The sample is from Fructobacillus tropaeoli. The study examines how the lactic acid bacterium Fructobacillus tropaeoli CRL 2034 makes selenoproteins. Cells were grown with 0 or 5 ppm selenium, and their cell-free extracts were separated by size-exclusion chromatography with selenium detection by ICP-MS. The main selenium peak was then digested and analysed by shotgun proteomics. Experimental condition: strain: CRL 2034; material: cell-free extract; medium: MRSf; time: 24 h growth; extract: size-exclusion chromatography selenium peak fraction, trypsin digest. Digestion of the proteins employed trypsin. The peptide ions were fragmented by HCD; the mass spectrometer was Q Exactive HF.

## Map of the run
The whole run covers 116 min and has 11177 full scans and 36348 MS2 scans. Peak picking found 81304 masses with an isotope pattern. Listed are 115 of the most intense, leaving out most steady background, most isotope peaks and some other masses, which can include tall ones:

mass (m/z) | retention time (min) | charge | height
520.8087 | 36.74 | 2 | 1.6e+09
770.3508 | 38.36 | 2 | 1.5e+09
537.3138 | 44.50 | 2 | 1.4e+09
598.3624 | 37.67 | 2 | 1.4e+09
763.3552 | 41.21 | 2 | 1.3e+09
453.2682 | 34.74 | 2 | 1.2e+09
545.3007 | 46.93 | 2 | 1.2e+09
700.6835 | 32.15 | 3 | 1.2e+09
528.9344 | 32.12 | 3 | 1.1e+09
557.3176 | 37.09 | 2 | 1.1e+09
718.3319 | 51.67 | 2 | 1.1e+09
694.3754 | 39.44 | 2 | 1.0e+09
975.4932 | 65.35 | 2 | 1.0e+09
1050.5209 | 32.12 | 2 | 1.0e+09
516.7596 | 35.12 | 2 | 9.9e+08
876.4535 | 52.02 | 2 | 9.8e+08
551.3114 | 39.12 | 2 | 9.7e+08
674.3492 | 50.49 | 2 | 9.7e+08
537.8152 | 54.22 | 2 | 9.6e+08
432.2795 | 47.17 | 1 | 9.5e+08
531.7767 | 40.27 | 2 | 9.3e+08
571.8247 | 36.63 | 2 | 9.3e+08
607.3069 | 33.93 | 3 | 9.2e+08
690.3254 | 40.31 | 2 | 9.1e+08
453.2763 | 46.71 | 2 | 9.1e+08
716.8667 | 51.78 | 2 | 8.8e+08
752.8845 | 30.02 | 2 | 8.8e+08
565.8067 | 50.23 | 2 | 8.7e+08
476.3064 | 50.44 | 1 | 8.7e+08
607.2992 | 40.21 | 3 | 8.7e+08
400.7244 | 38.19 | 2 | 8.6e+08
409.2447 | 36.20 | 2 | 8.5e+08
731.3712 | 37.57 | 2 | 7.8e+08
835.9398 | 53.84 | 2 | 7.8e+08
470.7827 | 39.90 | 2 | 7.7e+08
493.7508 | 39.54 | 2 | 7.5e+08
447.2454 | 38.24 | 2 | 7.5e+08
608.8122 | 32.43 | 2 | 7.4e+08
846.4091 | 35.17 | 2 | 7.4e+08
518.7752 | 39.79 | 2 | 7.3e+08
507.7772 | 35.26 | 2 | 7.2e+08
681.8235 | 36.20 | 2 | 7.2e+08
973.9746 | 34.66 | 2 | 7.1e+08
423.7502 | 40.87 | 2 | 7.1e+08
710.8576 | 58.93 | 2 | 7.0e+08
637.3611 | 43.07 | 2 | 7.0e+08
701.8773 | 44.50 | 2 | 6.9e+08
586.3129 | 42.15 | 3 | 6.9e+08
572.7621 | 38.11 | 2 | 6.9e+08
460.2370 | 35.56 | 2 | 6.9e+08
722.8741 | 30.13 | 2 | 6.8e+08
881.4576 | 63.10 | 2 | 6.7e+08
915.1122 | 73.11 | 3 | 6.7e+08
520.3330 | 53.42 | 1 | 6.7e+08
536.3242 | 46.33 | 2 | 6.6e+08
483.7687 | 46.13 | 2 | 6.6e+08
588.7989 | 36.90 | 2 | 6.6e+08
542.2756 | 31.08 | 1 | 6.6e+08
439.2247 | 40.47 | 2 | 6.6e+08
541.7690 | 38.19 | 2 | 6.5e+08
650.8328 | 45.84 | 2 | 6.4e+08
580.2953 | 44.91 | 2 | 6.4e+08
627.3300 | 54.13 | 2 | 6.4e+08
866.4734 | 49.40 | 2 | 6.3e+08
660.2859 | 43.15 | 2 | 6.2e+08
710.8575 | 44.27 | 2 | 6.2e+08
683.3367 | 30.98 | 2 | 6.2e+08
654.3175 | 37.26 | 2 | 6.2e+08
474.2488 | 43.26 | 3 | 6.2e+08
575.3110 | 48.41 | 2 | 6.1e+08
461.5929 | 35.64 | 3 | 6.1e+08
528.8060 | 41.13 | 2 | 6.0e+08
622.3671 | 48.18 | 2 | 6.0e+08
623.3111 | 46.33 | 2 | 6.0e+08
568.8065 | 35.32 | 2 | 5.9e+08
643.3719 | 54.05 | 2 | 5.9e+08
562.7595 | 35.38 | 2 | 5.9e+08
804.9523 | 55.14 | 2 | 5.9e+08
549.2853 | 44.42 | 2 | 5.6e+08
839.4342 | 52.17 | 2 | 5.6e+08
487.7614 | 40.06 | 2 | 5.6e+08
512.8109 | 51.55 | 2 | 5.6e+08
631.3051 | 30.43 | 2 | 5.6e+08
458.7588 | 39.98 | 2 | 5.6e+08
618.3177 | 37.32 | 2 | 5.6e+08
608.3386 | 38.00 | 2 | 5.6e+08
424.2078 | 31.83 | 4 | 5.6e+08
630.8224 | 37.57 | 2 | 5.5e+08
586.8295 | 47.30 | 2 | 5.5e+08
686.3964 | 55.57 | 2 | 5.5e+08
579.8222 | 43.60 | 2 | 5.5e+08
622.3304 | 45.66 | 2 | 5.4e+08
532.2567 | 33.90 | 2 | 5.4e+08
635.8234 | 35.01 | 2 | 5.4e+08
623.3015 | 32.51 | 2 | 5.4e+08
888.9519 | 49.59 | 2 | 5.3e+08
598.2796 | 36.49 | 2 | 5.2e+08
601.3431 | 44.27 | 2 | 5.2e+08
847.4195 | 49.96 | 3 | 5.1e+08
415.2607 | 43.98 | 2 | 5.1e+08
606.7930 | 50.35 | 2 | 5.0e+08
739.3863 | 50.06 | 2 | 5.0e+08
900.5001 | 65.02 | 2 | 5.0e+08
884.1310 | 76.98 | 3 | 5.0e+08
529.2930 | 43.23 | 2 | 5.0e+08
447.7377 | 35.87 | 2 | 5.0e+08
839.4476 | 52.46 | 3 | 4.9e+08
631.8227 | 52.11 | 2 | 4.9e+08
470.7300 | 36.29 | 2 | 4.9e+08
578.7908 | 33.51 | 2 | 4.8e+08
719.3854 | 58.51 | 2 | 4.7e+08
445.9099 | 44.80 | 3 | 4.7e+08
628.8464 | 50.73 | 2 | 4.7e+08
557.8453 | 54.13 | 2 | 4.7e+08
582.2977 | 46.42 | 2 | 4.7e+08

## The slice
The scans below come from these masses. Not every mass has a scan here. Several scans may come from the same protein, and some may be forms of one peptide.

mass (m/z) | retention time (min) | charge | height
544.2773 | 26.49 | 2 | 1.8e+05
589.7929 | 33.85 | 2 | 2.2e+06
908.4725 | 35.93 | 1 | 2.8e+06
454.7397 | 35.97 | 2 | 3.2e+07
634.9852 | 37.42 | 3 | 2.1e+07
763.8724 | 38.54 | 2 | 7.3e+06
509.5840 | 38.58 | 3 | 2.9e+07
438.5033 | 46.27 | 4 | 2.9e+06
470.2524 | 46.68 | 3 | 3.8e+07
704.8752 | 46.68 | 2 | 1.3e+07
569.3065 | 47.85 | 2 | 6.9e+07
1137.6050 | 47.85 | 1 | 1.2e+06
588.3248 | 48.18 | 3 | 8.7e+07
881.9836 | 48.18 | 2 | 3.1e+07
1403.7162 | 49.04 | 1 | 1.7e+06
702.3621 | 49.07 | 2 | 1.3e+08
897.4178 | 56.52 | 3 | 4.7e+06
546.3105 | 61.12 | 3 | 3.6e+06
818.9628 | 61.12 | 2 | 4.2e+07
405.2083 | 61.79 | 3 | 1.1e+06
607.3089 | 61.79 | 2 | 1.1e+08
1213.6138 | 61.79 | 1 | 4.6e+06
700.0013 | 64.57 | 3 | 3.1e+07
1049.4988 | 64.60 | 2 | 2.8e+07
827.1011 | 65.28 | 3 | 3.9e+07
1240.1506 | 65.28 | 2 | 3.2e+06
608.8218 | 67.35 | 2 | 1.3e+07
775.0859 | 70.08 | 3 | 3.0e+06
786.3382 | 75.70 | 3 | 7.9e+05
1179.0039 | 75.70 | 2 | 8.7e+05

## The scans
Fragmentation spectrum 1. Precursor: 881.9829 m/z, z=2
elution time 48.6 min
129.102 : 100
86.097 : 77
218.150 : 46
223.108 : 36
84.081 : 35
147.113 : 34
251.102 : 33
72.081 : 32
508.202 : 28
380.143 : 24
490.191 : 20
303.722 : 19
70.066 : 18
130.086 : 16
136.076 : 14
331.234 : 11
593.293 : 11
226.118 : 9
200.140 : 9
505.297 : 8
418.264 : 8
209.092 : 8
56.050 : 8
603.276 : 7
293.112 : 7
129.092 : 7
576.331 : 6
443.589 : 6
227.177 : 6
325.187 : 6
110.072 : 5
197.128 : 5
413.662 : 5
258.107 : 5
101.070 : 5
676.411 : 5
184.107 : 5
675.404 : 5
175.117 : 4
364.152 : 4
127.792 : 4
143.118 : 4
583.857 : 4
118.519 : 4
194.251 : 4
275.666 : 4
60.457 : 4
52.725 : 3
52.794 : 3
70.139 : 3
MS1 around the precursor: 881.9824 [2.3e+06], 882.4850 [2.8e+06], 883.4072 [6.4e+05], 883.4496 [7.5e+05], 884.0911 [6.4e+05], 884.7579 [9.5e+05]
Assignment: SYEAGIKPIEVASSIAK
Certainty: confident
From: Threonine--tRNA ligase (thrS, A0A3F3GWV5)
Assigned peaks:
  147.113 y1+
  218.150 y2+
  331.234 y3+
  418.264 y4+
  505.297 y5+
  576.331 y6+
  675.404 y7+
  251.102 b2+
  380.143 b3+
  508.202 b5+
  129.102 y1-H2O+
  130.086 y1-NH3+
  200.140 y2-H2O+
  490.191 b5-H2O+
  603.276 b6-H2O+
  223.108 a2+
  258.107 int(EAG)
  293.112 int(YE)
  364.152 int(YEA)
  70.066 immonium P
  72.081 immonium V
  84.081 immonium K-NH3
  86.097 immonium L/I
  136.076 immonium Y

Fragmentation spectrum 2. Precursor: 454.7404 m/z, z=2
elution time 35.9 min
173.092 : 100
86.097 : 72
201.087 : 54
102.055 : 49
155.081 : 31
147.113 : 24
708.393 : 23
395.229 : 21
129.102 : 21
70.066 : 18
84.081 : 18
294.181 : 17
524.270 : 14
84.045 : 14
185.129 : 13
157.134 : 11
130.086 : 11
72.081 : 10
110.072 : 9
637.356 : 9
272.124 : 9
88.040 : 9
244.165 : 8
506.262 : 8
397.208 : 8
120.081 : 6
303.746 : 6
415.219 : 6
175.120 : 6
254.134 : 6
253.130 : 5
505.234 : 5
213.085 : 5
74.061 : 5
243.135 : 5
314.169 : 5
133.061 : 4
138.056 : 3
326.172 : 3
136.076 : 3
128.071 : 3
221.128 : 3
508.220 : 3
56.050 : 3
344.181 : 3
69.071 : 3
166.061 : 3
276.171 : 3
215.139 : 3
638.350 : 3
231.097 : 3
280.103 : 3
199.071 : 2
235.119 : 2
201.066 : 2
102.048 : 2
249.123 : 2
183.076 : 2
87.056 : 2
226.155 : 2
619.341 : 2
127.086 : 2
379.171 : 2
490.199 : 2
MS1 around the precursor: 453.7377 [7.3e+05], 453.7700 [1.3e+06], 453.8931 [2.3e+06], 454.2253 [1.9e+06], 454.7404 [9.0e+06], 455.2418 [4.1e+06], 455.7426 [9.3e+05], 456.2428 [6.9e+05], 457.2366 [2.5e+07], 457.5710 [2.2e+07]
Assignment: AEALETFK
Certainty: confident
From: Threonine--tRNA ligase (thrS, A0A3F3GWV5)
Assigned peaks:
  147.113 y1+
  294.181 y2+
  395.229 y3+
  524.270 y4+
  637.356 y5+
  708.393 y6+
  201.087 b2+
  272.124 b3+
  129.102 y1-H2O+
  130.086 y1-NH3+
  276.171 y2-H2O+
  506.262 y4-H2O+
  619.341 y5-H2O+
  183.076 b2-H2O+
  173.092 a2+
  157.134 int(AL-CO)
  185.129 int(AL)
  213.085 int(ET-H2O)
  215.139 int(LE-CO)
  221.128 int(TF-CO)
  231.097 int(ET)
  243.135 int(LE)
  249.123 int(TF)
  314.169 int(EAL)
  326.172 int(LET-H2O)
  344.181 int(LET)
  415.219 int(ALET)
  74.061 immonium T
  84.045 immonium E-H2O
  84.081 immonium K-NH3
  86.097 immonium L/I
  102.055 immonium E
  120.081 immonium F

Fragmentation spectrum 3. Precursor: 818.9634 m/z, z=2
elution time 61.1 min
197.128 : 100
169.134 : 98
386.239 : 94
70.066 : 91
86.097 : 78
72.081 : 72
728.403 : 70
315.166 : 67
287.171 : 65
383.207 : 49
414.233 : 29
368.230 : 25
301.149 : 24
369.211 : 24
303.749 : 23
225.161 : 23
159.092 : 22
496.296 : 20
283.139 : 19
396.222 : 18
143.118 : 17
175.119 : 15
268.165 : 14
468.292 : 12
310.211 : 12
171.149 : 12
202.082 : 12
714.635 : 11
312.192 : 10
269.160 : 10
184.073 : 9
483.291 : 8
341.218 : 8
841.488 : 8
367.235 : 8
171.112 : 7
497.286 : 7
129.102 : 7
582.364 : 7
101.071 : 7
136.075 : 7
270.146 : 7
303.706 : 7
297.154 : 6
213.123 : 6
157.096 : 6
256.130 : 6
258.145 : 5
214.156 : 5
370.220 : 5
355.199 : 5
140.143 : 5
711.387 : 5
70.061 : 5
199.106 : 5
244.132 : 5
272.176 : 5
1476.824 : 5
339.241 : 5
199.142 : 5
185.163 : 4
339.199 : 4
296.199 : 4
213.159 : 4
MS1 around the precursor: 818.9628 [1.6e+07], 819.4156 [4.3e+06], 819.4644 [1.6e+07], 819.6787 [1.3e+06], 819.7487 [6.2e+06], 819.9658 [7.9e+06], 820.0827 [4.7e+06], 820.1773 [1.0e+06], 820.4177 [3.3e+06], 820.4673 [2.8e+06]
Assignment: VGSGLPVWLPNGATIR
Certainty: probable
From: Threonine--tRNA ligase (thrS, A0A3F3GWV5)
Assigned peaks:
  175.119 y1+
  728.403 y7+
  841.488 y8+
  157.096 b2+
  244.132 b3+
  301.149 b4+
  414.233 b5+
  283.139 b4-H2O+
  396.222 b5-H2O+
  129.102 a2+
  386.239 a5+
  184.073 int(GSG-H2O)
  202.082 int(GSG)
  258.145 int(SGL)
  268.165 int(GLP)
  310.211 int(LPV)
  315.166 int(GSGL)
  355.199 int(SGLP)
  367.235 int(GLPV)
  383.207 int(PVW)
  70.066 immonium P
  72.081 immonium V
  86.097 immonium L/I
  159.092 immonium W

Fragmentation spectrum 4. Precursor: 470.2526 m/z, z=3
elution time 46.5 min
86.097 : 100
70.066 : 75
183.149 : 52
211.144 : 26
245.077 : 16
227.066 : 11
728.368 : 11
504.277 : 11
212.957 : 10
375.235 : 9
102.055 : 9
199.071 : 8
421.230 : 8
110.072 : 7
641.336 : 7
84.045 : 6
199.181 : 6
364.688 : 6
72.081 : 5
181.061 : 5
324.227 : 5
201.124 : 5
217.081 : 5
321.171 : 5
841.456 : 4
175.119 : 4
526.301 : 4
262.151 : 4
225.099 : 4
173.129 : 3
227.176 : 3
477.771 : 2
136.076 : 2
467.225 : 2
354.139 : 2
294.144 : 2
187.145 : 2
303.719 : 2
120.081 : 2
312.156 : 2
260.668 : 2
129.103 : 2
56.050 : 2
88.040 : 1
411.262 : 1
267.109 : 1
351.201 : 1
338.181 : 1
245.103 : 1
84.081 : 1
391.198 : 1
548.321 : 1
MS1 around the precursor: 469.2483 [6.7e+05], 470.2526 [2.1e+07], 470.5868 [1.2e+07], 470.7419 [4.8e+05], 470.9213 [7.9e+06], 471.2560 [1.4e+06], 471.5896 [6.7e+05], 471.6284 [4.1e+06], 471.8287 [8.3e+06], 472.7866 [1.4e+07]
Assignment: EDLPILSHEISR
Certainty: confident
From: Threonine--tRNA ligase (thrS, A0A3F3GWV5)
Assigned peaks:
  175.119 y1+
  262.151 y2+
  375.235 y3+
  504.277 y4+
  641.336 y5+
  321.171 y5++
  728.368 y6+
  364.688 y6++
  841.456 y7+
  421.230 y7++
  477.771 y8++
  526.301 y9++
  351.201 y9+++
  245.077 b2+
  227.066 b2-H2O+
  102.055 a1+
  217.081 a2+
  173.129 int(LS-CO)
  183.149 int(LP-CO)
  199.181 int(IL-CO)
  201.124 int(LS)
  211.144 int(LP)
  225.099 int(SH)
  227.176 int(IL)
  267.109 int(HE)
  324.227 int(LPI)
  338.181 int(LSH)
  354.139 int(SHE)
  411.262 int(PILS)
  467.225 int(LSHE)
  548.321 int(PILSH)
  70.066 immonium P
  84.045 immonium E-H2O
  86.097 immonium L/I
  88.040 immonium D
  110.072 immonium H

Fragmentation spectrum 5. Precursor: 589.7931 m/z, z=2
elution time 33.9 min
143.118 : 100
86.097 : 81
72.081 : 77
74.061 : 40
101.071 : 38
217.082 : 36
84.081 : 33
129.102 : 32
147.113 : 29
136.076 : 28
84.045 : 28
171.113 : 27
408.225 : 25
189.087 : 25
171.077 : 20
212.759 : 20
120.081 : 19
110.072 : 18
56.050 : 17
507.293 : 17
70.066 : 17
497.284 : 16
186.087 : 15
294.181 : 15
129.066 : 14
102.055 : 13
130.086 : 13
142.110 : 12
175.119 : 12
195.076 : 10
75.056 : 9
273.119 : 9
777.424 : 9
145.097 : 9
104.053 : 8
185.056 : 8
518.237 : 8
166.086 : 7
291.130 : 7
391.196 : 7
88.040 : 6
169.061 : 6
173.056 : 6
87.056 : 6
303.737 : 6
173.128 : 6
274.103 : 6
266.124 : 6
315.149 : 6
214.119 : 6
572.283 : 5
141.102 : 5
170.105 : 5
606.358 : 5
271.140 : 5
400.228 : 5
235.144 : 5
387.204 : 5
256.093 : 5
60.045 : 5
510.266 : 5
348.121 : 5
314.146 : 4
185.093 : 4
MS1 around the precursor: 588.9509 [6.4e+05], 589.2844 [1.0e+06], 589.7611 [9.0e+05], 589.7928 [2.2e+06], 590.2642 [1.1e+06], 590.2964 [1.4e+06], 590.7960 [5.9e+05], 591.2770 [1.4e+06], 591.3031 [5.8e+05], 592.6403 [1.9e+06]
Assignment: none found

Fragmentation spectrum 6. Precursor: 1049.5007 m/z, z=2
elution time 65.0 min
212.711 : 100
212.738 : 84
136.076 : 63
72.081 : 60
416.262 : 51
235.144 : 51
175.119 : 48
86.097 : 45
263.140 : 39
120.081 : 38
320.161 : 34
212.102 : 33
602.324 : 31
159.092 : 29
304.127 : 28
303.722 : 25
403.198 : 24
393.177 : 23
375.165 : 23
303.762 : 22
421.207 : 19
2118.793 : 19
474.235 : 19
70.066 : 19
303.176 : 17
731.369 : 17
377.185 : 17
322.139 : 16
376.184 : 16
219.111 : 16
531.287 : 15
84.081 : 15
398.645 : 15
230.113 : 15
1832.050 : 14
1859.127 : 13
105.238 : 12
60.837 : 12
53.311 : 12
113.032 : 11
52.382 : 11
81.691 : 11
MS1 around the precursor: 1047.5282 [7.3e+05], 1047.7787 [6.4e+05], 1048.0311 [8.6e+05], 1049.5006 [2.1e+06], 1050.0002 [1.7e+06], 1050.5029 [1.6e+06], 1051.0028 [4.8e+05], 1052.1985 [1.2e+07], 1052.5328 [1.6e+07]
Assignment: VYGTAFWNAEDLEADLQR
Certainty: confident
From: Threonine--tRNA ligase (thrS, A0A3F3GWV5)
Assigned peaks:
  175.119 y1+
  303.176 y2+
  416.262 y3+
  531.287 y4+
  602.324 y5+
  731.369 y6+
  263.140 b2+
  320.161 b3+
  421.207 b4+
  403.198 b4-H2O+
  474.235 b5-H2O+
  235.144 a2+
  212.102 int(GTA-H2O)
  219.111 int(AF)
  230.113 int(GTA)
  304.127 int(YGT-H2O)
  322.139 int(YGT)
  377.185 int(GTAF)
  393.177 int(YGTA)
  72.081 immonium V
  86.097 immonium L/I
  120.081 immonium F
  136.076 immonium Y
  159.092 immonium W

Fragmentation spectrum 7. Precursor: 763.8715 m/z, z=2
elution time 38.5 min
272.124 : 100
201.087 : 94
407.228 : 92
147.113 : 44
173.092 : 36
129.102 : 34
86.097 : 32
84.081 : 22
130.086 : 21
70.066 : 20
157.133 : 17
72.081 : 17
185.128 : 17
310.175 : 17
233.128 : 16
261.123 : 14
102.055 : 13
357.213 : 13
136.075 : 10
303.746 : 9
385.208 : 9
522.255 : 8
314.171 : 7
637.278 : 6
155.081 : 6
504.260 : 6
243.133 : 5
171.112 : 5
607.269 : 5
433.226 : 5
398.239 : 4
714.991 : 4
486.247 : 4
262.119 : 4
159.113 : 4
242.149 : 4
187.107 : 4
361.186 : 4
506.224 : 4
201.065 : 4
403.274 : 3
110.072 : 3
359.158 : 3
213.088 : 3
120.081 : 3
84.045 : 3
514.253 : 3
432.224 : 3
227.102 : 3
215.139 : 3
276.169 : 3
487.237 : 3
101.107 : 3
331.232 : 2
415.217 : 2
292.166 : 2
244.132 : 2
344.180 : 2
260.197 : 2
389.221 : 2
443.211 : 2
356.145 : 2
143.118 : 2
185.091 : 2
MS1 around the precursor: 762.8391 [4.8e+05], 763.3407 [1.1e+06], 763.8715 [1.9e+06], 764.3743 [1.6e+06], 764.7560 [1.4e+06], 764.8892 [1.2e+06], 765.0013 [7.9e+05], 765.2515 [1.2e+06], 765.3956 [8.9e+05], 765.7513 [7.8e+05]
Relative to scan 2, this peptide measures about 618.26 Da heavier. Shared peaks include that scan's b2+, b3+ and y1+.
Assignment: AEALETFKDDPYK
Certainty: confident
From: Threonine--tRNA ligase (thrS, A0A3F3GWV5)
Assigned peaks:
  147.113 y1+
  310.175 y2+
  407.228 y3+
  522.255 y4+
  637.278 y5+
  201.087 b2+
  272.124 b3+
  385.208 b4+
  514.253 b5+
  129.102 y1-H2O+
  130.086 y1-NH3+
  292.166 y2-H2O+
  389.221 y3-H2O+
  173.092 a2+
  244.132 a3+
  357.213 a4+
  157.133 int(AL-CO)
  185.091 int(DP-CO)
  185.128 int(AL)
  213.088 int(DP)
  215.139 int(LE-CO)
  233.128 int(PY-CO)
  243.133 int(LE)
  261.123 int(PY)
  276.169 int(FK)
  314.171 int(EAL)
  344.180 int(LET)
  359.158 int(KDD)
  415.217 int(ALET)
  443.211 int(EALE)
  506.224 int(FKDD)
  70.066 immonium P
  84.045 immonium E-H2O
  84.081 immonium K-NH3
  86.097 immonium L/I
  101.107 immonium K
  102.055 immonium E
  120.081 immonium F
  136.075 immonium Y

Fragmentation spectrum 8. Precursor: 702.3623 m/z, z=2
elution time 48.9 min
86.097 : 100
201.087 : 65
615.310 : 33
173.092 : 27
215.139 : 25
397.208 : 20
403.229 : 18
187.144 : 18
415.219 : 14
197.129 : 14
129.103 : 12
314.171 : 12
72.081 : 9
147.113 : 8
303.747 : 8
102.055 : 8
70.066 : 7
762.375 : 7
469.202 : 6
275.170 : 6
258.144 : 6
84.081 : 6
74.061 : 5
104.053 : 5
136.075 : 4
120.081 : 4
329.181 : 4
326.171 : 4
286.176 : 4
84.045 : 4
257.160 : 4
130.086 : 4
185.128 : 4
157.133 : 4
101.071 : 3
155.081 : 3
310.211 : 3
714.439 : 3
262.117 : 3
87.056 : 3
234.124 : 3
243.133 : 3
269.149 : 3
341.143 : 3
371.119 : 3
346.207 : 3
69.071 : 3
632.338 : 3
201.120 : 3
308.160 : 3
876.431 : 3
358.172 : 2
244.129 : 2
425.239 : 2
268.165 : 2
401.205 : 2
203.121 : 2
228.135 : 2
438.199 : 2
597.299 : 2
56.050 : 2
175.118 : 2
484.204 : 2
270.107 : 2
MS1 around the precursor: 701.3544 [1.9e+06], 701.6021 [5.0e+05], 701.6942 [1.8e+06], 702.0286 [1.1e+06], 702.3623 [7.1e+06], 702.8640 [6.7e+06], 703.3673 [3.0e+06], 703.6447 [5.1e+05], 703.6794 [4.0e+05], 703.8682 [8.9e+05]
Assignment: AEITLNFPDGAQK
Certainty: confident
From: Threonine--tRNA ligase (thrS, A0A3F3GWV5)
Assigned peaks:
  147.113 y1+
  275.170 y2+
  346.207 y3+
  403.229 y4+
  615.310 y6+
  308.160 y6++
  762.375 y7+
  876.431 y8+
  201.087 b2+
  314.171 b3+
  415.219 b4+
  129.103 y1-H2O+
  130.086 y1-NH3+
  257.160 y2-H2O+
  258.144 y2-NH3+
  329.181 y3-NH3+
  597.299 y6-H2O+
  397.208 b4-H2O+
  173.092 a2+
  286.176 a3+
  187.144 int(IT-CO)
  197.129 int(IT-H2O)
  215.139 int(IT)
  228.135 int(LN)
  234.124 int(NF-CO)
  243.133 int(EI)
  262.117 int(NF)
  270.107 int(PDG)
  341.143 int(PDGA)
  469.202 int(PDGAQ)
  70.066 immonium P
  74.061 immonium T
  84.045 immonium E-H2O
  84.081 immonium K-NH3
  86.097 immonium L/I
  87.056 immonium N
  101.071 immonium Q
  102.055 immonium E
  120.081 immonium F

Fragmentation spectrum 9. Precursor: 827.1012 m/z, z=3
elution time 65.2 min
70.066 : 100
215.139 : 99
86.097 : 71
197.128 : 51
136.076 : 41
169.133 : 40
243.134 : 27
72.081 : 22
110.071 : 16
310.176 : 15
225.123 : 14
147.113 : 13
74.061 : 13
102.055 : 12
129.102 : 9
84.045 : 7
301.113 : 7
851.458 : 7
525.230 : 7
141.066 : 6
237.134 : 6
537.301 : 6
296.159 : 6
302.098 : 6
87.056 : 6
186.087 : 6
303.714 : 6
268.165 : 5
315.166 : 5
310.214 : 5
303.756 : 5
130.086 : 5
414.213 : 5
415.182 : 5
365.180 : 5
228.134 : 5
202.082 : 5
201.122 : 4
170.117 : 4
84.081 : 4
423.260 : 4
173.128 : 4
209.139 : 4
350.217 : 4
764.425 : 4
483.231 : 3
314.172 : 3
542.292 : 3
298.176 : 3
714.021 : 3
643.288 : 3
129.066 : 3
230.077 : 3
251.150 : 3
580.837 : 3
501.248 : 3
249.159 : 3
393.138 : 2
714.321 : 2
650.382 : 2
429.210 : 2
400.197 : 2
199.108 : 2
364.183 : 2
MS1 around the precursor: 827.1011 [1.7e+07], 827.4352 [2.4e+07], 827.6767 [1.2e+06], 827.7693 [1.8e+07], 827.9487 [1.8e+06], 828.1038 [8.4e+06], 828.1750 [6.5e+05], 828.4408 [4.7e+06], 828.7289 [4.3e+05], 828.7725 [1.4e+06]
Assignment: ELANDYLHVYTPVLSNLNLYK
Certainty: confident
From: Threonine--tRNA ligase (thrS, A0A3F3GWV5)
Assigned peaks:
  147.113 y1+
  74.061 y1++
  310.176 y2+
  423.260 y3+
  537.301 y4+
  650.382 y5+
  764.425 y6+
  851.458 y7+
  580.837 y10++
  243.134 b2+
  314.172 b3+
  129.102 y1-H2O+
  130.086 y1-NH3+
  225.123 b2-H2O+
  296.159 b3-H2O+
  525.230 b5-H2O+
  102.055 a1+
  215.139 a2+
  169.133 int(PV-CO)
  173.128 int(LS-CO)
  186.087 int(AN)
  197.128 int(PV)
  199.108 int(TP)
  201.122 int(LS)
  202.082 int(SN)
  209.139 int(HV-CO)
  228.134 int(NL)
  230.077 int(ND)
  237.134 int(HV)
  251.150 int(LH)
  298.176 int(TPV)
  301.113 int(AND)
  310.214 int(PVL)
  315.166 int(LSN)
  350.217 int(LHV)
  393.138 int(NDY)
  400.197 int(HVY)
  414.213 int(YLH)
  429.210 int(SNLN)
  501.248 int(HVYT)
  70.066 immonium P
  72.081 immonium V
  84.045 immonium E-H2O
  84.081 immonium K-NH3
  86.097 immonium L/I
  87.056 immonium N
  110.071 immonium H
  136.076 immonium Y

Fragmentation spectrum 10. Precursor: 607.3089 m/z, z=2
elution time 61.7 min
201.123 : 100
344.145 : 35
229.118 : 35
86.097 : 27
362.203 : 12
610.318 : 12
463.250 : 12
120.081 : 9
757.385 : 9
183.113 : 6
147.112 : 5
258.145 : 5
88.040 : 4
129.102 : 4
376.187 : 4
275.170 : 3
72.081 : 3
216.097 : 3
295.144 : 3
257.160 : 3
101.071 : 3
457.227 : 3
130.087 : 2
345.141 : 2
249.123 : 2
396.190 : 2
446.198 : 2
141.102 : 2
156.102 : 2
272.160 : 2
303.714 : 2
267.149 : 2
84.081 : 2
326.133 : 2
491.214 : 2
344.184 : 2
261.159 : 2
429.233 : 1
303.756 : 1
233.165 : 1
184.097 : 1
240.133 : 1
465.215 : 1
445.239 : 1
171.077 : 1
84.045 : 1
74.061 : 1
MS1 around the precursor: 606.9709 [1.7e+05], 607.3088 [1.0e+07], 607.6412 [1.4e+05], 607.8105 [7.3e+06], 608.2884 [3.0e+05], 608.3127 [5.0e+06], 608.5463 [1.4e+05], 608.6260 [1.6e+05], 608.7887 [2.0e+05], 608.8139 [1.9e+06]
Assignment: DLDLFFTSQK
Certainty: confident
From: Threonine--tRNA ligase (thrS, A0A3F3GWV5)
Assigned peaks:
  147.112 y1+
  275.170 y2+
  362.203 y3+
  463.250 y4+
  610.318 y5+
  757.385 y6+
  229.118 b2+
  344.145 b3+
  457.227 b4+
  129.102 y1-H2O+
  130.087 y1-NH3+
  257.160 y2-H2O+
  258.145 y2-NH3+
  445.239 y4-H2O+
  326.133 b3-H2O+
  88.040 a1+
  201.123 a2+
  429.233 a4+
  216.097 int(SQ)
  233.165 int(LF-CO)
  249.123 int(FT)
  261.159 int(LF)
  267.149 int(FF-CO)
  295.144 int(FF)
  376.187 int(DLF)
  396.190 int(FFT)
  74.061 immonium T
  84.045 immonium Q-NH3
  84.081 immonium K-NH3
  86.097 immonium L/I
  101.071 immonium Q
  120.081 immonium F

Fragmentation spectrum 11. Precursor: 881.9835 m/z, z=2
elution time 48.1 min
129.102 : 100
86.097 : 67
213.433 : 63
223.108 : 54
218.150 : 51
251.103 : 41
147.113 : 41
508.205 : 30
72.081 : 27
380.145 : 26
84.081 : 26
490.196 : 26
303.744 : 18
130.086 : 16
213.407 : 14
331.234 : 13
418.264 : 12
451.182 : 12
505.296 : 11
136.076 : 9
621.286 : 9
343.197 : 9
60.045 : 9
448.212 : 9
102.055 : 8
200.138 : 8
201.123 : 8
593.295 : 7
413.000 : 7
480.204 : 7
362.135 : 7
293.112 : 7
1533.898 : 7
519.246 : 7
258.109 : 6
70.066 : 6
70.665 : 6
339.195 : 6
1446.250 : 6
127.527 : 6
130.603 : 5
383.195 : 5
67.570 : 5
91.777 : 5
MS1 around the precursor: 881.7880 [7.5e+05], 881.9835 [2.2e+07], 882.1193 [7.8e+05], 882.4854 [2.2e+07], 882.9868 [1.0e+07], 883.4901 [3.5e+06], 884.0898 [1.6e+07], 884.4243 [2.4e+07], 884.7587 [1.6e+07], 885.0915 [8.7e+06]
Same precursor as scan 1 and at about the same time. The peaks in common include that scan's b2+, b3+, b5+, y1+, y2+, y3+, y4+ and y5+.
Assignment: SYEAGIKPIEVASSIAK
Certainty: confident
From: Threonine--tRNA ligase (thrS, A0A3F3GWV5)
Assigned peaks:
  147.113 y1+
  218.150 y2+
  331.234 y3+
  418.264 y4+
  505.296 y5+
  251.103 b2+
  380.145 b3+
  451.182 b4+
  508.205 b5+
  621.286 b6+
  129.102 y1-H2O+
  130.086 y1-NH3+
  200.138 y2-H2O+
  201.123 y2-NH3+
  362.135 b3-H2O+
  490.196 b5-H2O+
  60.045 a1+
  223.108 a2+
  480.204 a5+
  593.295 a6+
  258.109 int(EAG)
  293.112 int(YE)
  70.066 immonium P
  72.081 immonium V
  84.081 immonium K-NH3
  86.097 immonium L/I
  102.055 immonium E
  136.076 immonium Y

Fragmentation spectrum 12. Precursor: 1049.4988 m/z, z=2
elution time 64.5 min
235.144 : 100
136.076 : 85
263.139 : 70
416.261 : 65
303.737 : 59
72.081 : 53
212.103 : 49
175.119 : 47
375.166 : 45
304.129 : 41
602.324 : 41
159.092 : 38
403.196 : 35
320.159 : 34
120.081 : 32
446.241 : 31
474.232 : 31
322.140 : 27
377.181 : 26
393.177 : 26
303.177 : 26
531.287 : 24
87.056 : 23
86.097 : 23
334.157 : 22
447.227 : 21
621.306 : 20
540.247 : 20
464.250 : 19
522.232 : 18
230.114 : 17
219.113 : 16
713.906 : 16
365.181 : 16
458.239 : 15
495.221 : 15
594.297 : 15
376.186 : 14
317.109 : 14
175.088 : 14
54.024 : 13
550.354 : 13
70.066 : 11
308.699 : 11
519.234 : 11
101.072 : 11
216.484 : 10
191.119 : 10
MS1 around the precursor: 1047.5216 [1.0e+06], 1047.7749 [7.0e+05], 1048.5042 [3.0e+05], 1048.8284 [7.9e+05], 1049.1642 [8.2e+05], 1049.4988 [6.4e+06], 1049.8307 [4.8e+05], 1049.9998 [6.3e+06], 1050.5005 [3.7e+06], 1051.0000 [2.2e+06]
Same precursor as scan 6 and at about the same time. Recurring here: scan 6's b2+, b3+, y1+, y2+, y3+, y4+ and y5+.
Assignment: VYGTAFWNAEDLEADLQR
Certainty: probable
From: Threonine--tRNA ligase (thrS, A0A3F3GWV5)
Assigned peaks:
  175.119 y1+
  303.177 y2+
  416.261 y3+
  531.287 y4+
  602.324 y5+
  263.139 b2+
  320.159 b3+
  403.196 b4-H2O+
  474.232 b5-H2O+
  621.306 b6-H2O+
  235.144 a2+
  191.119 int(AF-CO)
  212.103 int(GTA-H2O)
  219.113 int(AF)
  230.114 int(GTA)
  304.129 int(YGT-H2O)
  322.140 int(YGT)
  377.181 int(GTAF)
  393.177 int(YGTA)
  519.234 int(AFWN)
  72.081 immonium V
  86.097 immonium L/I
  87.056 immonium N
  101.072 immonium Q
  120.081 immonium F
  136.076 immonium Y
  159.092 immonium W

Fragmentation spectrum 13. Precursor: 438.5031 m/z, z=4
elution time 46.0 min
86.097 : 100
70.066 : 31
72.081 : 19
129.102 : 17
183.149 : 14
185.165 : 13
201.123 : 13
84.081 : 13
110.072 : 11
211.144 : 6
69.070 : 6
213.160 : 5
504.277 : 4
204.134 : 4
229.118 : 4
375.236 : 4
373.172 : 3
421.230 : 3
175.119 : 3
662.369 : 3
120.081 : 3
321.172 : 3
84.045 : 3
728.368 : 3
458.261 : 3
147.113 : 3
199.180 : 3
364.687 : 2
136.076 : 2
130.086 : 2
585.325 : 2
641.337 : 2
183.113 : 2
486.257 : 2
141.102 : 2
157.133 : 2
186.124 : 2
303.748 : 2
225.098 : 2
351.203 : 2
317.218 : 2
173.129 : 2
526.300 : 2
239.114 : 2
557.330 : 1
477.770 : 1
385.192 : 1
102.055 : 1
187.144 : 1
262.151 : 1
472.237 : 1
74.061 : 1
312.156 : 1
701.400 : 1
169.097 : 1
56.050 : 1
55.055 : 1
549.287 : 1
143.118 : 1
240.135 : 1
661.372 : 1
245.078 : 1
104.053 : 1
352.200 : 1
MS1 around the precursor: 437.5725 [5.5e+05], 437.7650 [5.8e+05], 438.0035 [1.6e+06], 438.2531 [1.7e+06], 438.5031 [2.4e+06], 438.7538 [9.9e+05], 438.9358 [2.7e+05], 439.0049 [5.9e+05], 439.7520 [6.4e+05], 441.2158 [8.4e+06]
Assignment: IVKEDLPILSHEISR via the M+2 peak
Certainty: confident
From: Threonine--tRNA ligase (thrS, A0A3F3GWV5)
Assigned peaks:
  175.119 y1+
  262.151 y2+
  375.236 y3+
  504.277 y4+
  641.337 y5+
  321.172 y5++
  728.368 y6+
  364.687 y6++
  421.230 y7++
  477.770 y8++
  526.300 y9++
  351.203 y9+++
  213.160 b2+
  585.325 b5+
  185.165 a2+
  557.330 a5+
  173.129 int(LS-CO)
  183.113 int(LS-H2O)
  183.149 int(LP-CO)
  201.123 int(LS)
  211.144 int(LP)
  225.098 int(SH)
  229.118 int(DL)
  245.078 int(ED)
  373.172 int(KED)
  472.237 int(VKED)
  486.257 int(KEDL)
  70.066 immonium P
  72.081 immonium V
  84.045 immonium E-H2O
  84.081 immonium K-NH3
  86.097 immonium L/I
  102.055 immonium E
  110.072 immonium H

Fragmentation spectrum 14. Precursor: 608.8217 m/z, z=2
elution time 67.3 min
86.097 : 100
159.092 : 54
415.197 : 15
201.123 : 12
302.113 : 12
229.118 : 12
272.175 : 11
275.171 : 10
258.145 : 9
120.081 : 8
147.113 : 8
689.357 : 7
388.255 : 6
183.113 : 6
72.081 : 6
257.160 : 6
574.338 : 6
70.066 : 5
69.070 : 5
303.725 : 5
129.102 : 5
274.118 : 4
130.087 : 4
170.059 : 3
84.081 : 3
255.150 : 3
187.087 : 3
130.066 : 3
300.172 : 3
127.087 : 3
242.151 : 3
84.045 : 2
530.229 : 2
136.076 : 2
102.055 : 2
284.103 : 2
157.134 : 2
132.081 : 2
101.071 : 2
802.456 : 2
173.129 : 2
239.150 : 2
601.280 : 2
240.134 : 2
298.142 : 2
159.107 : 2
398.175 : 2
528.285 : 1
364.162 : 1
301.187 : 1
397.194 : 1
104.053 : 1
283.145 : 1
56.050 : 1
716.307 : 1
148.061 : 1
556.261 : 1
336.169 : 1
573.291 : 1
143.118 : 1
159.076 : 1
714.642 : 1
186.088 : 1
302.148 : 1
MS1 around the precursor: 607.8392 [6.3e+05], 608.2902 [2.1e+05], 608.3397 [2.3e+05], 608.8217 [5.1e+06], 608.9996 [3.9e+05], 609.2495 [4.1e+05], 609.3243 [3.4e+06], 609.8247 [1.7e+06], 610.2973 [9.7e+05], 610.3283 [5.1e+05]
Assignment: IDWIDWIQK
Certainty: confident
From: Putative permease, YjgP/YjgQ family (FTRO_0070690, A0A3F3H0Y5)
Assigned peaks:
  147.113 y1+
  275.171 y2+
  388.255 y3+
  574.338 y4+
  689.357 y5+
  229.118 b2+
  415.197 b3+
  528.285 b4+
  129.102 y1-H2O+
  130.087 y1-NH3+
  257.160 y2-H2O+
  258.145 y2-NH3+
  201.123 a2+
  242.151 int(IQ)
  272.175 int(WI-CO)
  274.118 int(DW-CO)
  300.172 int(WI)
  302.113 int(DW)
  601.280 int(WIDW)
  84.045 immonium Q-NH3
  84.081 immonium K-NH3
  86.097 immonium L/I
  101.071 immonium Q
  159.092 immonium W

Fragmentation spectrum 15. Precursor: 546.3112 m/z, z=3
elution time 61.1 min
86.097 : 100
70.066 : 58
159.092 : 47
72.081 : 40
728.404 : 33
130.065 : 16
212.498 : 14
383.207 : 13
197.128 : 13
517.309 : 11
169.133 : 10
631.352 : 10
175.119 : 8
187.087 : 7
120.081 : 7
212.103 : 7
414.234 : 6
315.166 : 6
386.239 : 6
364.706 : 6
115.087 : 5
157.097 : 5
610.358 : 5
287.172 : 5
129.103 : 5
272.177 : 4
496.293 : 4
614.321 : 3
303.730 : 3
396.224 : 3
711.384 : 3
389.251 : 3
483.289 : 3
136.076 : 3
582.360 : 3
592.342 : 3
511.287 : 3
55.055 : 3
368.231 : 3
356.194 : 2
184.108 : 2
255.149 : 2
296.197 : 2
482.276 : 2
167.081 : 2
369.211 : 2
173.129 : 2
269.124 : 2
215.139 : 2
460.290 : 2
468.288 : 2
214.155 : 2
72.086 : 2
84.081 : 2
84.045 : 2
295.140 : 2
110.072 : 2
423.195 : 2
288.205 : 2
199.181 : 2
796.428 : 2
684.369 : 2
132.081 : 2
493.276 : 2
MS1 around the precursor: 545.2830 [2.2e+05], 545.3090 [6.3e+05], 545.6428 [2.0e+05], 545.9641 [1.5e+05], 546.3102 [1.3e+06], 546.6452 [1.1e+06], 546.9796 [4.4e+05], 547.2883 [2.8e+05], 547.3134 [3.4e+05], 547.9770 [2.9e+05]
The same neutral mass as scan 3, at another charge and at about the same time. Recurring here: that scan's b2+, b5+, y1+ and y7+.
Assignment: VGSGLPVWLPNGATIR
Certainty: confident
From: Threonine--tRNA ligase (thrS, A0A3F3GWV5)
Assigned peaks:
  175.119 y1+
  288.205 y2+
  389.251 y3+
  460.290 y4+
  517.309 y5+
  631.352 y6+
  728.404 y7+
  364.706 y7++
  157.097 b2+
  414.234 b5+
  511.287 b6+
  610.358 b7+
  796.428 b8+
  614.321 y6-NH3+
  711.384 y7-NH3+
  356.194 y7-NH3++
  396.224 b5-H2O+
  493.276 b6-H2O+
  592.342 b7-H2O+
  129.103 a2+
  386.239 a5+
  483.289 a6+
  582.360 a7+
  169.133 int(PV-CO)
  184.108 int(PN-CO)
  197.128 int(PV)
  212.103 int(PN)
  215.139 int(TI)
  269.124 int(PNG)
  315.166 int(GSGL)
  383.207 int(PVW)
  496.293 int(LPVW)
  70.066 immonium P
  72.081 immonium V
  86.097 immonium L/I
  159.092 immonium W

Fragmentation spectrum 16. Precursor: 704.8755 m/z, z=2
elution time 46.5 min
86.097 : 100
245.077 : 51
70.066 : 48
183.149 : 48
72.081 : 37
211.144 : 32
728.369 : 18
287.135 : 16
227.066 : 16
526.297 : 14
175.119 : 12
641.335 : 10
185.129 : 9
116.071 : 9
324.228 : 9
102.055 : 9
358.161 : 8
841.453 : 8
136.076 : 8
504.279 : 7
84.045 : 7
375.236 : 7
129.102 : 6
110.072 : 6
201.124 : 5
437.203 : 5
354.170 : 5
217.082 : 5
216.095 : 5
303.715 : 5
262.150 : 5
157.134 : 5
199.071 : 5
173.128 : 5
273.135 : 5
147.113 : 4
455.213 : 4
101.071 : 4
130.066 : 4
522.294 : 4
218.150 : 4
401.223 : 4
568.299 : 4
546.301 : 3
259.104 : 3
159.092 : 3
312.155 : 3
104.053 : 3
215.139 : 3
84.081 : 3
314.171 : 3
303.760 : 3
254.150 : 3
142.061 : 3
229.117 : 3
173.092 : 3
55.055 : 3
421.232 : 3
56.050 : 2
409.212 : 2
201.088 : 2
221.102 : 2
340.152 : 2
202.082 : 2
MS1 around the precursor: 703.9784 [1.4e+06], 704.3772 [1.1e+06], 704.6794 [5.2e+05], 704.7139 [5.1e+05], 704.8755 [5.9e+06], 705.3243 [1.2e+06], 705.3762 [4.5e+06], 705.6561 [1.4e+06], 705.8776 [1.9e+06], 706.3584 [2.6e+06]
The same neutral mass as scan 4, in a different charge state and at about the same time. Shared peaks include scan 4's y2+, y3+, y4+, y5+, y6+, y7+, y7++ and y9++.
Assignment: EDLPILSHEISR
Certainty: confident
From: Threonine--tRNA ligase (thrS, A0A3F3GWV5)
Assigned peaks:
  175.119 y1+
  262.150 y2+
  375.236 y3+
  504.279 y4+
  641.335 y5+
  728.369 y6+
  841.453 y7+
  421.232 y7++
  526.297 y9++
  245.077 b2+
  358.161 b3+
  455.213 b4+
  568.299 b5+
  227.066 b2-H2O+
  340.152 b3-H2O+
  437.203 b4-H2O+
  102.055 a1+
  217.082 a2+
  173.128 int(LS-CO)
  183.149 int(LP-CO)
  201.124 int(LS)
  211.144 int(LP)
  229.117 int(DL)
  324.228 int(LPI)
  70.066 immonium P
  84.045 immonium E-H2O
  86.097 immonium L/I
  110.072 immonium H

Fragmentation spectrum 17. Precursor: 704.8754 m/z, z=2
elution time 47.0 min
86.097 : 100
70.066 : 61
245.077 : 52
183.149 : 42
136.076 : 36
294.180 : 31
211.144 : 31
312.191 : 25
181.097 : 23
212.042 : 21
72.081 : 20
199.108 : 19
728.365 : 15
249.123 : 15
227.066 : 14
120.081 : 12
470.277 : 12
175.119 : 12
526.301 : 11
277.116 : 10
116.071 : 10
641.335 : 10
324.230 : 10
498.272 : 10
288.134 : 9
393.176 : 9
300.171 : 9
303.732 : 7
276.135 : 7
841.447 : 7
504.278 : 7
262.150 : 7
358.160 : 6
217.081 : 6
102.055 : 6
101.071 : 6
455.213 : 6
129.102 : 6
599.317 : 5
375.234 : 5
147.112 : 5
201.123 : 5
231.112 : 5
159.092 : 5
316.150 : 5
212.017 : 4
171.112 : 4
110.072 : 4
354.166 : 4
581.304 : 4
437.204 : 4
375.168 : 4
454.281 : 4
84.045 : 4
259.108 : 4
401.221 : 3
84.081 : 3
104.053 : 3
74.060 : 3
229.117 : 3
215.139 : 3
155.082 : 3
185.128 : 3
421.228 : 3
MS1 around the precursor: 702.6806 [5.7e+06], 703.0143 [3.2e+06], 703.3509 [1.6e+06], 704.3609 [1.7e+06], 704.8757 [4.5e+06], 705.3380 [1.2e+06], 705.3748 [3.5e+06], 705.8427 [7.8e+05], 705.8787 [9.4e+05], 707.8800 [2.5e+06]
Same precursor as scan 16 and at about the same time. Recurring here: scan 16's y2+, y3+, y4+, y5+, y6+, y7+, y7++ and y9++.
Assignment: EDLPILSHEISR
Certainty: confident
From: Threonine--tRNA ligase (thrS, A0A3F3GWV5)
Assigned peaks:
  175.119 y1+
  262.150 y2+
  375.234 y3+
  504.278 y4+
  641.335 y5+
  728.365 y6+
  841.447 y7+
  421.228 y7++
  526.301 y9++
  245.077 b2+
  358.160 b3+
  455.213 b4+
  227.066 b2-H2O+
  437.204 b4-H2O+
  102.055 a1+
  217.081 a2+
  183.149 int(LP-CO)
  201.123 int(LS)
  211.144 int(LP)
  229.117 int(DL)
  324.230 int(LPI)
  70.066 immonium P
  84.045 immonium E-H2O
  86.097 immonium L/I
  110.072 immonium H

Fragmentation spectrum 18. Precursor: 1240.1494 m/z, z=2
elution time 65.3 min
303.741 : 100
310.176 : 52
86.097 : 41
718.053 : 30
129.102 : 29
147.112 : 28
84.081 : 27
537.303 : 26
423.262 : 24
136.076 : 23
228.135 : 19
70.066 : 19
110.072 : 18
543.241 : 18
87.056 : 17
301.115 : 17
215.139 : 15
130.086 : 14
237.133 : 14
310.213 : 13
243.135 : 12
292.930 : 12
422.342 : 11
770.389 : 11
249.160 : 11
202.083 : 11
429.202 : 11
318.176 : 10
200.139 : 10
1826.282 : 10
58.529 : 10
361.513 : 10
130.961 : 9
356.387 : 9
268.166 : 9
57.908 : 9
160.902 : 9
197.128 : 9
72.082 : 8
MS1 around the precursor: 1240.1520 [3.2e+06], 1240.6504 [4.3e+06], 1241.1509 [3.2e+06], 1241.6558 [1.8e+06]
The same neutral mass as scan 9, at another charge and at about the same time. Shared peaks include that scan's b2+, y1+, y2+, y3+ and y4+.
Assignment: ELANDYLHVYTPVLSNLNLYK
Certainty: probable
From: Threonine--tRNA ligase (thrS, A0A3F3GWV5)
Assigned peaks:
  147.112 y1+
  310.176 y2+
  423.262 y3+
  537.303 y4+
  243.135 b2+
  543.241 b5+
  129.102 y1-H2O+
  130.086 y1-NH3+
  215.139 a2+
  197.128 int(PV)
  200.139 int(NL-CO)
  202.083 int(SN)
  228.135 int(NL)
  237.133 int(HV)
  301.115 int(AND)
  310.213 int(PVL)
  70.066 immonium P
  72.082 immonium V
  84.081 immonium K-NH3
  86.097 immonium L/I
  87.056 immonium N
  110.072 immonium H
  136.076 immonium Y

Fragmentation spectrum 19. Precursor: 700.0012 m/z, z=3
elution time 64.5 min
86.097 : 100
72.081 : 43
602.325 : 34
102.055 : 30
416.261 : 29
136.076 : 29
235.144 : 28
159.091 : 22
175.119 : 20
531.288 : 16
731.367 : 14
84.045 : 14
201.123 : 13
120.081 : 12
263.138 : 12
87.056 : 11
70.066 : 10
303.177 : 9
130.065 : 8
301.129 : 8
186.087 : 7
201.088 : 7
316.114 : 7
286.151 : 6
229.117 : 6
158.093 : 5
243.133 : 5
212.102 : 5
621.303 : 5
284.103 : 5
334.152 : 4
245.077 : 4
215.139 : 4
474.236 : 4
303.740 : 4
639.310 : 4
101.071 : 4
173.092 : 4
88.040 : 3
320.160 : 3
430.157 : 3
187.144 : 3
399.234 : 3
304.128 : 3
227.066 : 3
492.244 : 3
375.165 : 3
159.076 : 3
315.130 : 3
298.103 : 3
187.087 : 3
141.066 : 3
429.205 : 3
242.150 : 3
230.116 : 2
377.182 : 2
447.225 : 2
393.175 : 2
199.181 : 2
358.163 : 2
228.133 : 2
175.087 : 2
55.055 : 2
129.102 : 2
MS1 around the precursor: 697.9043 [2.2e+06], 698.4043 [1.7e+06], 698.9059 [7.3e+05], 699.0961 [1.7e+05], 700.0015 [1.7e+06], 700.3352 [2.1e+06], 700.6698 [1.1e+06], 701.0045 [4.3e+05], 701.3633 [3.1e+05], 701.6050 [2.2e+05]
Same neutral mass as scan 12, at another charge and at about the same time. Shared peaks include scan 12's b2+, b3+, y1+, y2+, y3+, y4+ and y5+.
Assignment: VYGTAFWNAEDLEADLQR
Certainty: confident
From: Threonine--tRNA ligase (thrS, A0A3F3GWV5)
Assigned peaks:
  175.119 y1+
  303.177 y2+
  416.261 y3+
  531.288 y4+
  602.325 y5+
  731.367 y6+
  263.138 b2+
  320.160 b3+
  492.244 b5+
  639.310 b6+
  158.093 y1-NH3+
  286.151 y2-NH3+
  399.234 y3-NH3+
  474.236 b5-H2O+
  621.303 b6-H2O+
  235.144 a2+
  141.066 int(GT-H2O)
  159.076 int(GT)
  173.092 int(TA)
  186.087 int(NA)
  201.088 int(AE)
  201.123 int(DL-CO)
  215.139 int(LE-CO)
  227.066 int(ED-H2O)
  229.117 int(DL)
  242.150 int(LQ)
  243.133 int(LE)
  245.077 int(ED)
  298.103 int(AED-H2O)
  301.129 int(WN)
  315.130 int(NAE)
  316.114 int(AED)
  334.152 int(FW)
  358.163 int(EDL)
  377.182 int(GTAF)
  393.175 int(YGTA)
  430.157 int(NAED)
  72.081 immonium V
  84.045 immonium E-H2O
  86.097 immonium L/I
  87.056 immonium N
  88.040 immonium D
  101.071 immonium Q
  102.055 immonium E
  120.081 immonium F
  136.076 immonium Y
  159.091 immonium W

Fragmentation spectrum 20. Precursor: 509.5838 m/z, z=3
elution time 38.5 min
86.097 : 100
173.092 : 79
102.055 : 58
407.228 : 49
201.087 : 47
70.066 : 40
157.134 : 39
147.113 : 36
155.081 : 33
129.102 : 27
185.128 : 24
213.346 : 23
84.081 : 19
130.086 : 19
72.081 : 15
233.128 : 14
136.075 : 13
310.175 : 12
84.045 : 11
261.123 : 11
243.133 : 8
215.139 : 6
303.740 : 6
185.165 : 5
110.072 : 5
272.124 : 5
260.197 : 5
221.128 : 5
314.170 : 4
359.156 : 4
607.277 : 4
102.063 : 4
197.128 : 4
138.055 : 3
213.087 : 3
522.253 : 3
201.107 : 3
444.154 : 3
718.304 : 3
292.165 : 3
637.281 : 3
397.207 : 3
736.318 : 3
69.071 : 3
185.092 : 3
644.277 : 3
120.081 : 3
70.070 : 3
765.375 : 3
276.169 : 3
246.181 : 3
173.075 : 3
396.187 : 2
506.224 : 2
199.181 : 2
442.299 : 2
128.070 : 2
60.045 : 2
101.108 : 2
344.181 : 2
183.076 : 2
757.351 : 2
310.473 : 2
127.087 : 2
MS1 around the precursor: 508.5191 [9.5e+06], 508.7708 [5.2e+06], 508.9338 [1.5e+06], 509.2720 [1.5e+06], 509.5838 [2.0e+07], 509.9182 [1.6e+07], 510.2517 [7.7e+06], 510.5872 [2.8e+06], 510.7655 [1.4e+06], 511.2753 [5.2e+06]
Same neutral mass as scan 7, in a different charge state and at about the same time. The peaks in common include that scan's b2+, b3+, y1+, y2+, y3+, y4+ and y5+.
Assignment: AEALETFKDDPYK
Certainty: confident
From: Threonine--tRNA ligase (thrS, A0A3F3GWV5)
Assigned peaks:
  147.113 y1+
  310.175 y2+
  407.228 y3+
  522.253 y4+
  637.281 y5+
  765.375 y6+
  201.087 b2+
  272.124 b3+
  129.102 y1-H2O+
  130.086 y1-NH3+
  292.165 y2-H2O+
  183.076 b2-H2O+
  173.092 a2+
  157.134 int(AL-CO)
  185.092 int(DP-CO)
  185.128 int(AL)
  213.087 int(DP)
  215.139 int(LE-CO)
  233.128 int(PY-CO)
  243.133 int(LE)
  261.123 int(PY)
  276.169 int(FK)
  314.170 int(EAL)
  344.181 int(LET)
  359.156 int(KDD)
  506.224 int(FKDD)
  70.066 immonium P
  84.045 immonium E-H2O
  84.081 immonium K-NH3
  86.097 immonium L/I
  101.108 immonium K
  102.055 immonium E
  120.081 immonium F
  136.075 immonium Y

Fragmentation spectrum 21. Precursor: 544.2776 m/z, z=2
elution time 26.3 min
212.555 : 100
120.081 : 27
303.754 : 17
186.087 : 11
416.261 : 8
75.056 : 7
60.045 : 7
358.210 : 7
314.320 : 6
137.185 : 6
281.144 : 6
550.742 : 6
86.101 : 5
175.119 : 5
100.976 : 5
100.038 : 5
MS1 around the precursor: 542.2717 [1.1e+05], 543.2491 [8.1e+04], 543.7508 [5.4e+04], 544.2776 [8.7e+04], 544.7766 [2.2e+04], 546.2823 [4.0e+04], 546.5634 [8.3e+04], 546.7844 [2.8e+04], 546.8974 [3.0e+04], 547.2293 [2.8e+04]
Assignment: GQSDNAVLQR
Certainty: probable
From: Threonine--tRNA ligase (thrS, A0A3F3GWV5)
Assigned peaks:
  175.119 y1+
  416.261 y3+
  186.087 b2+
  60.045 immonium S

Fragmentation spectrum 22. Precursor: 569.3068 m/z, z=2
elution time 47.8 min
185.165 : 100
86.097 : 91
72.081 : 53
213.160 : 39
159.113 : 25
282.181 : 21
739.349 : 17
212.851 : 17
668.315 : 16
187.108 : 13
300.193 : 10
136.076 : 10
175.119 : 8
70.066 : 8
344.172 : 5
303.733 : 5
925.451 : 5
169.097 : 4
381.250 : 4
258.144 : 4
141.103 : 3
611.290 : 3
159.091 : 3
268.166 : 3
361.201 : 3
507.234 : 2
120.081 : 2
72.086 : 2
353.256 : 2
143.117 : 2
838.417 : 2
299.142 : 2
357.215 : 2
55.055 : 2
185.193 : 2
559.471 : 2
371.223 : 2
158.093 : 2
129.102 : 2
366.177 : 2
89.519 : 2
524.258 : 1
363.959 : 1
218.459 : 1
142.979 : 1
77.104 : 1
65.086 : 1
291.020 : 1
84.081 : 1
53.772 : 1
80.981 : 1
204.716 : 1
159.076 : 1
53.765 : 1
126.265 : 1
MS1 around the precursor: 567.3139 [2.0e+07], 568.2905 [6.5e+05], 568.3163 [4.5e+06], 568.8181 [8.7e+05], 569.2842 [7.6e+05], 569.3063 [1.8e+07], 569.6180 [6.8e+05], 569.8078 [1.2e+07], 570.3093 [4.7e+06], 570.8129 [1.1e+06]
Assignment: LVSVAGSYWR
Certainty: confident
From: Threonine--tRNA ligase (thrS, A0A3F3GWV5)
Assigned peaks:
  175.119 y1+
  361.201 y2+
  524.258 y3+
  611.290 y4+
  668.315 y5+
  739.349 y6+
  838.417 y7+
  925.451 y8+
  213.160 b2+
  300.193 b3+
  158.093 y1-NH3+
  344.172 y2-NH3+
  507.234 y3-NH3+
  282.181 b3-H2O+
  381.250 b4-H2O+
  185.165 a2+
  159.113 int(VS-CO)
  169.097 int(VS-H2O)
  187.108 int(VS)
  258.144 int(SVA)
  357.215 int(VSVA)
  72.081 immonium V
  86.097 immonium L/I
  136.076 immonium Y
  159.091 immonium W

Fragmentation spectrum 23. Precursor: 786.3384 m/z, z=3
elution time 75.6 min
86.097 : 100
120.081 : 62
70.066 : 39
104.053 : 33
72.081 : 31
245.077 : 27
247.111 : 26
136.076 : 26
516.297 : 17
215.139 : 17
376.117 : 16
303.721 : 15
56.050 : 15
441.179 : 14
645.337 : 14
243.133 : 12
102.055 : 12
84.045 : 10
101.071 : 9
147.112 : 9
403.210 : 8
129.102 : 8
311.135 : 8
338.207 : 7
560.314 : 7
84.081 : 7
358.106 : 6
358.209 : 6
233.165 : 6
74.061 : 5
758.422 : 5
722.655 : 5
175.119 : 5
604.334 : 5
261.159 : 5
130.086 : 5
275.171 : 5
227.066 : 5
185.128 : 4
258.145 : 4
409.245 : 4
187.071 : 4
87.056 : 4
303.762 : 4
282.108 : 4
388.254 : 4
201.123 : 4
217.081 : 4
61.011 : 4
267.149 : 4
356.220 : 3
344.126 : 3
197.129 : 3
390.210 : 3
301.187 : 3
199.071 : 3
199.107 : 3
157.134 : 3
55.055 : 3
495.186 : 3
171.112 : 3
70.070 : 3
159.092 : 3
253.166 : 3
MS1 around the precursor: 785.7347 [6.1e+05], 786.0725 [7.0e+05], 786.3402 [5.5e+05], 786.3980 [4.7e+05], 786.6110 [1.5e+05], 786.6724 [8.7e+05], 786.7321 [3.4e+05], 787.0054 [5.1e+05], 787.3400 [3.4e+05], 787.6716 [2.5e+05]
Assignment: EDMFPPMDMGDGEFLELRPM
Certainty: probable
From: Threonine--tRNA ligase (thrS, A0A3F3GWV5)
Assigned peaks:
  247.111 y2+
  403.210 y3+
  516.297 y4+
  645.337 y5+
  758.422 y6+
  245.077 b2+
  376.117 b3+
  227.066 b2-H2O+
  358.106 b3-H2O+
  102.055 a1+
  217.081 a2+
  187.071 int(GE)
  215.139 int(LE-CO)
  233.165 int(FL-CO)
  243.133 int(LE)
  261.159 int(FL)
  338.207 int(LEL-H2O)
  344.126 int(PMD)
  356.220 int(LEL)
  441.179 int(PPMD)
  70.066 immonium P
  84.045 immonium E-H2O
  86.097 immonium L/I
  104.053 immonium M
  120.081 immonium F

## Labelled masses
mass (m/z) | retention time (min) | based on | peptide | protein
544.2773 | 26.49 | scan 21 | GQSDNAVLQR | thrS
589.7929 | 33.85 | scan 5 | unassigned | -
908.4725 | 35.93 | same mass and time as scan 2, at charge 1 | AEALETFK | thrS
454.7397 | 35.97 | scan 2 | AEALETFK | thrS
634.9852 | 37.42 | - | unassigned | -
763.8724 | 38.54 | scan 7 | AEALETFKDDPYK | thrS
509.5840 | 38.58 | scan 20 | AEALETFKDDPYK | thrS
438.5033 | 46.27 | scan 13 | IVKEDLPILSHEISR via the M+2 peak | thrS
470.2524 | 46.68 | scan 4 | EDLPILSHEISR | thrS
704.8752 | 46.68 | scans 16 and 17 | EDLPILSHEISR | thrS
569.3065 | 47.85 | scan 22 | LVSVAGSYWR | thrS
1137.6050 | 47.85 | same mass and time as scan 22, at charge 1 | LVSVAGSYWR | thrS
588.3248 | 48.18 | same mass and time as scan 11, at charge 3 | SYEAGIKPIEVASSIAK | thrS
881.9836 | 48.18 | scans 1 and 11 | SYEAGIKPIEVASSIAK | thrS
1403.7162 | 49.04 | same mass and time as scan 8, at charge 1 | AEITLNFPDGAQK | thrS
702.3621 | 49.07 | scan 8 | AEITLNFPDGAQK | thrS
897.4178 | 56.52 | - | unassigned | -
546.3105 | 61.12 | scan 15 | VGSGLPVWLPNGATIR | thrS
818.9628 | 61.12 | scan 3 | VGSGLPVWLPNGATIR | thrS
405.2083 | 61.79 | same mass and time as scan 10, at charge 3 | DLDLFFTSQK | thrS
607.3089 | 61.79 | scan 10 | DLDLFFTSQK | thrS
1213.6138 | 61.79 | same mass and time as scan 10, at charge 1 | DLDLFFTSQK | thrS
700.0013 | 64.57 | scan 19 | VYGTAFWNAEDLEADLQR | thrS
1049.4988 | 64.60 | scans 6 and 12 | VYGTAFWNAEDLEADLQR | thrS
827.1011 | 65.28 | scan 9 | ELANDYLHVYTPVLSNLNLYK | thrS
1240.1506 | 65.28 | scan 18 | ELANDYLHVYTPVLSNLNLYK | thrS
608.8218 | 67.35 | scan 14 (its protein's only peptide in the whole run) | IDWIDWIQK | Putative permease, YjgP/YjgQ family (A0A3F3H0Y5) (rests on one peptide)
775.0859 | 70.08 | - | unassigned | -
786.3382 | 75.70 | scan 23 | EDMFPPMDMGDGEFLELRPM | thrS
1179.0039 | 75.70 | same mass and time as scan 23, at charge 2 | EDMFPPMDMGDGEFLELRPM | thrS

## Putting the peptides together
- Scans 1, 2, 3, 4, 6, 7, 8, 9, 10, 11, 12, 13, 15, 16, 17, 18, 19, 20, 21, 22 and 23: 13 peptides of Threonine--tRNA ligase (thrS, A0A3F3GWV5). These scans cover residues 2-31, 133-160, 201-238, 253-278, 289-309 and 319-338 of its 652 residues.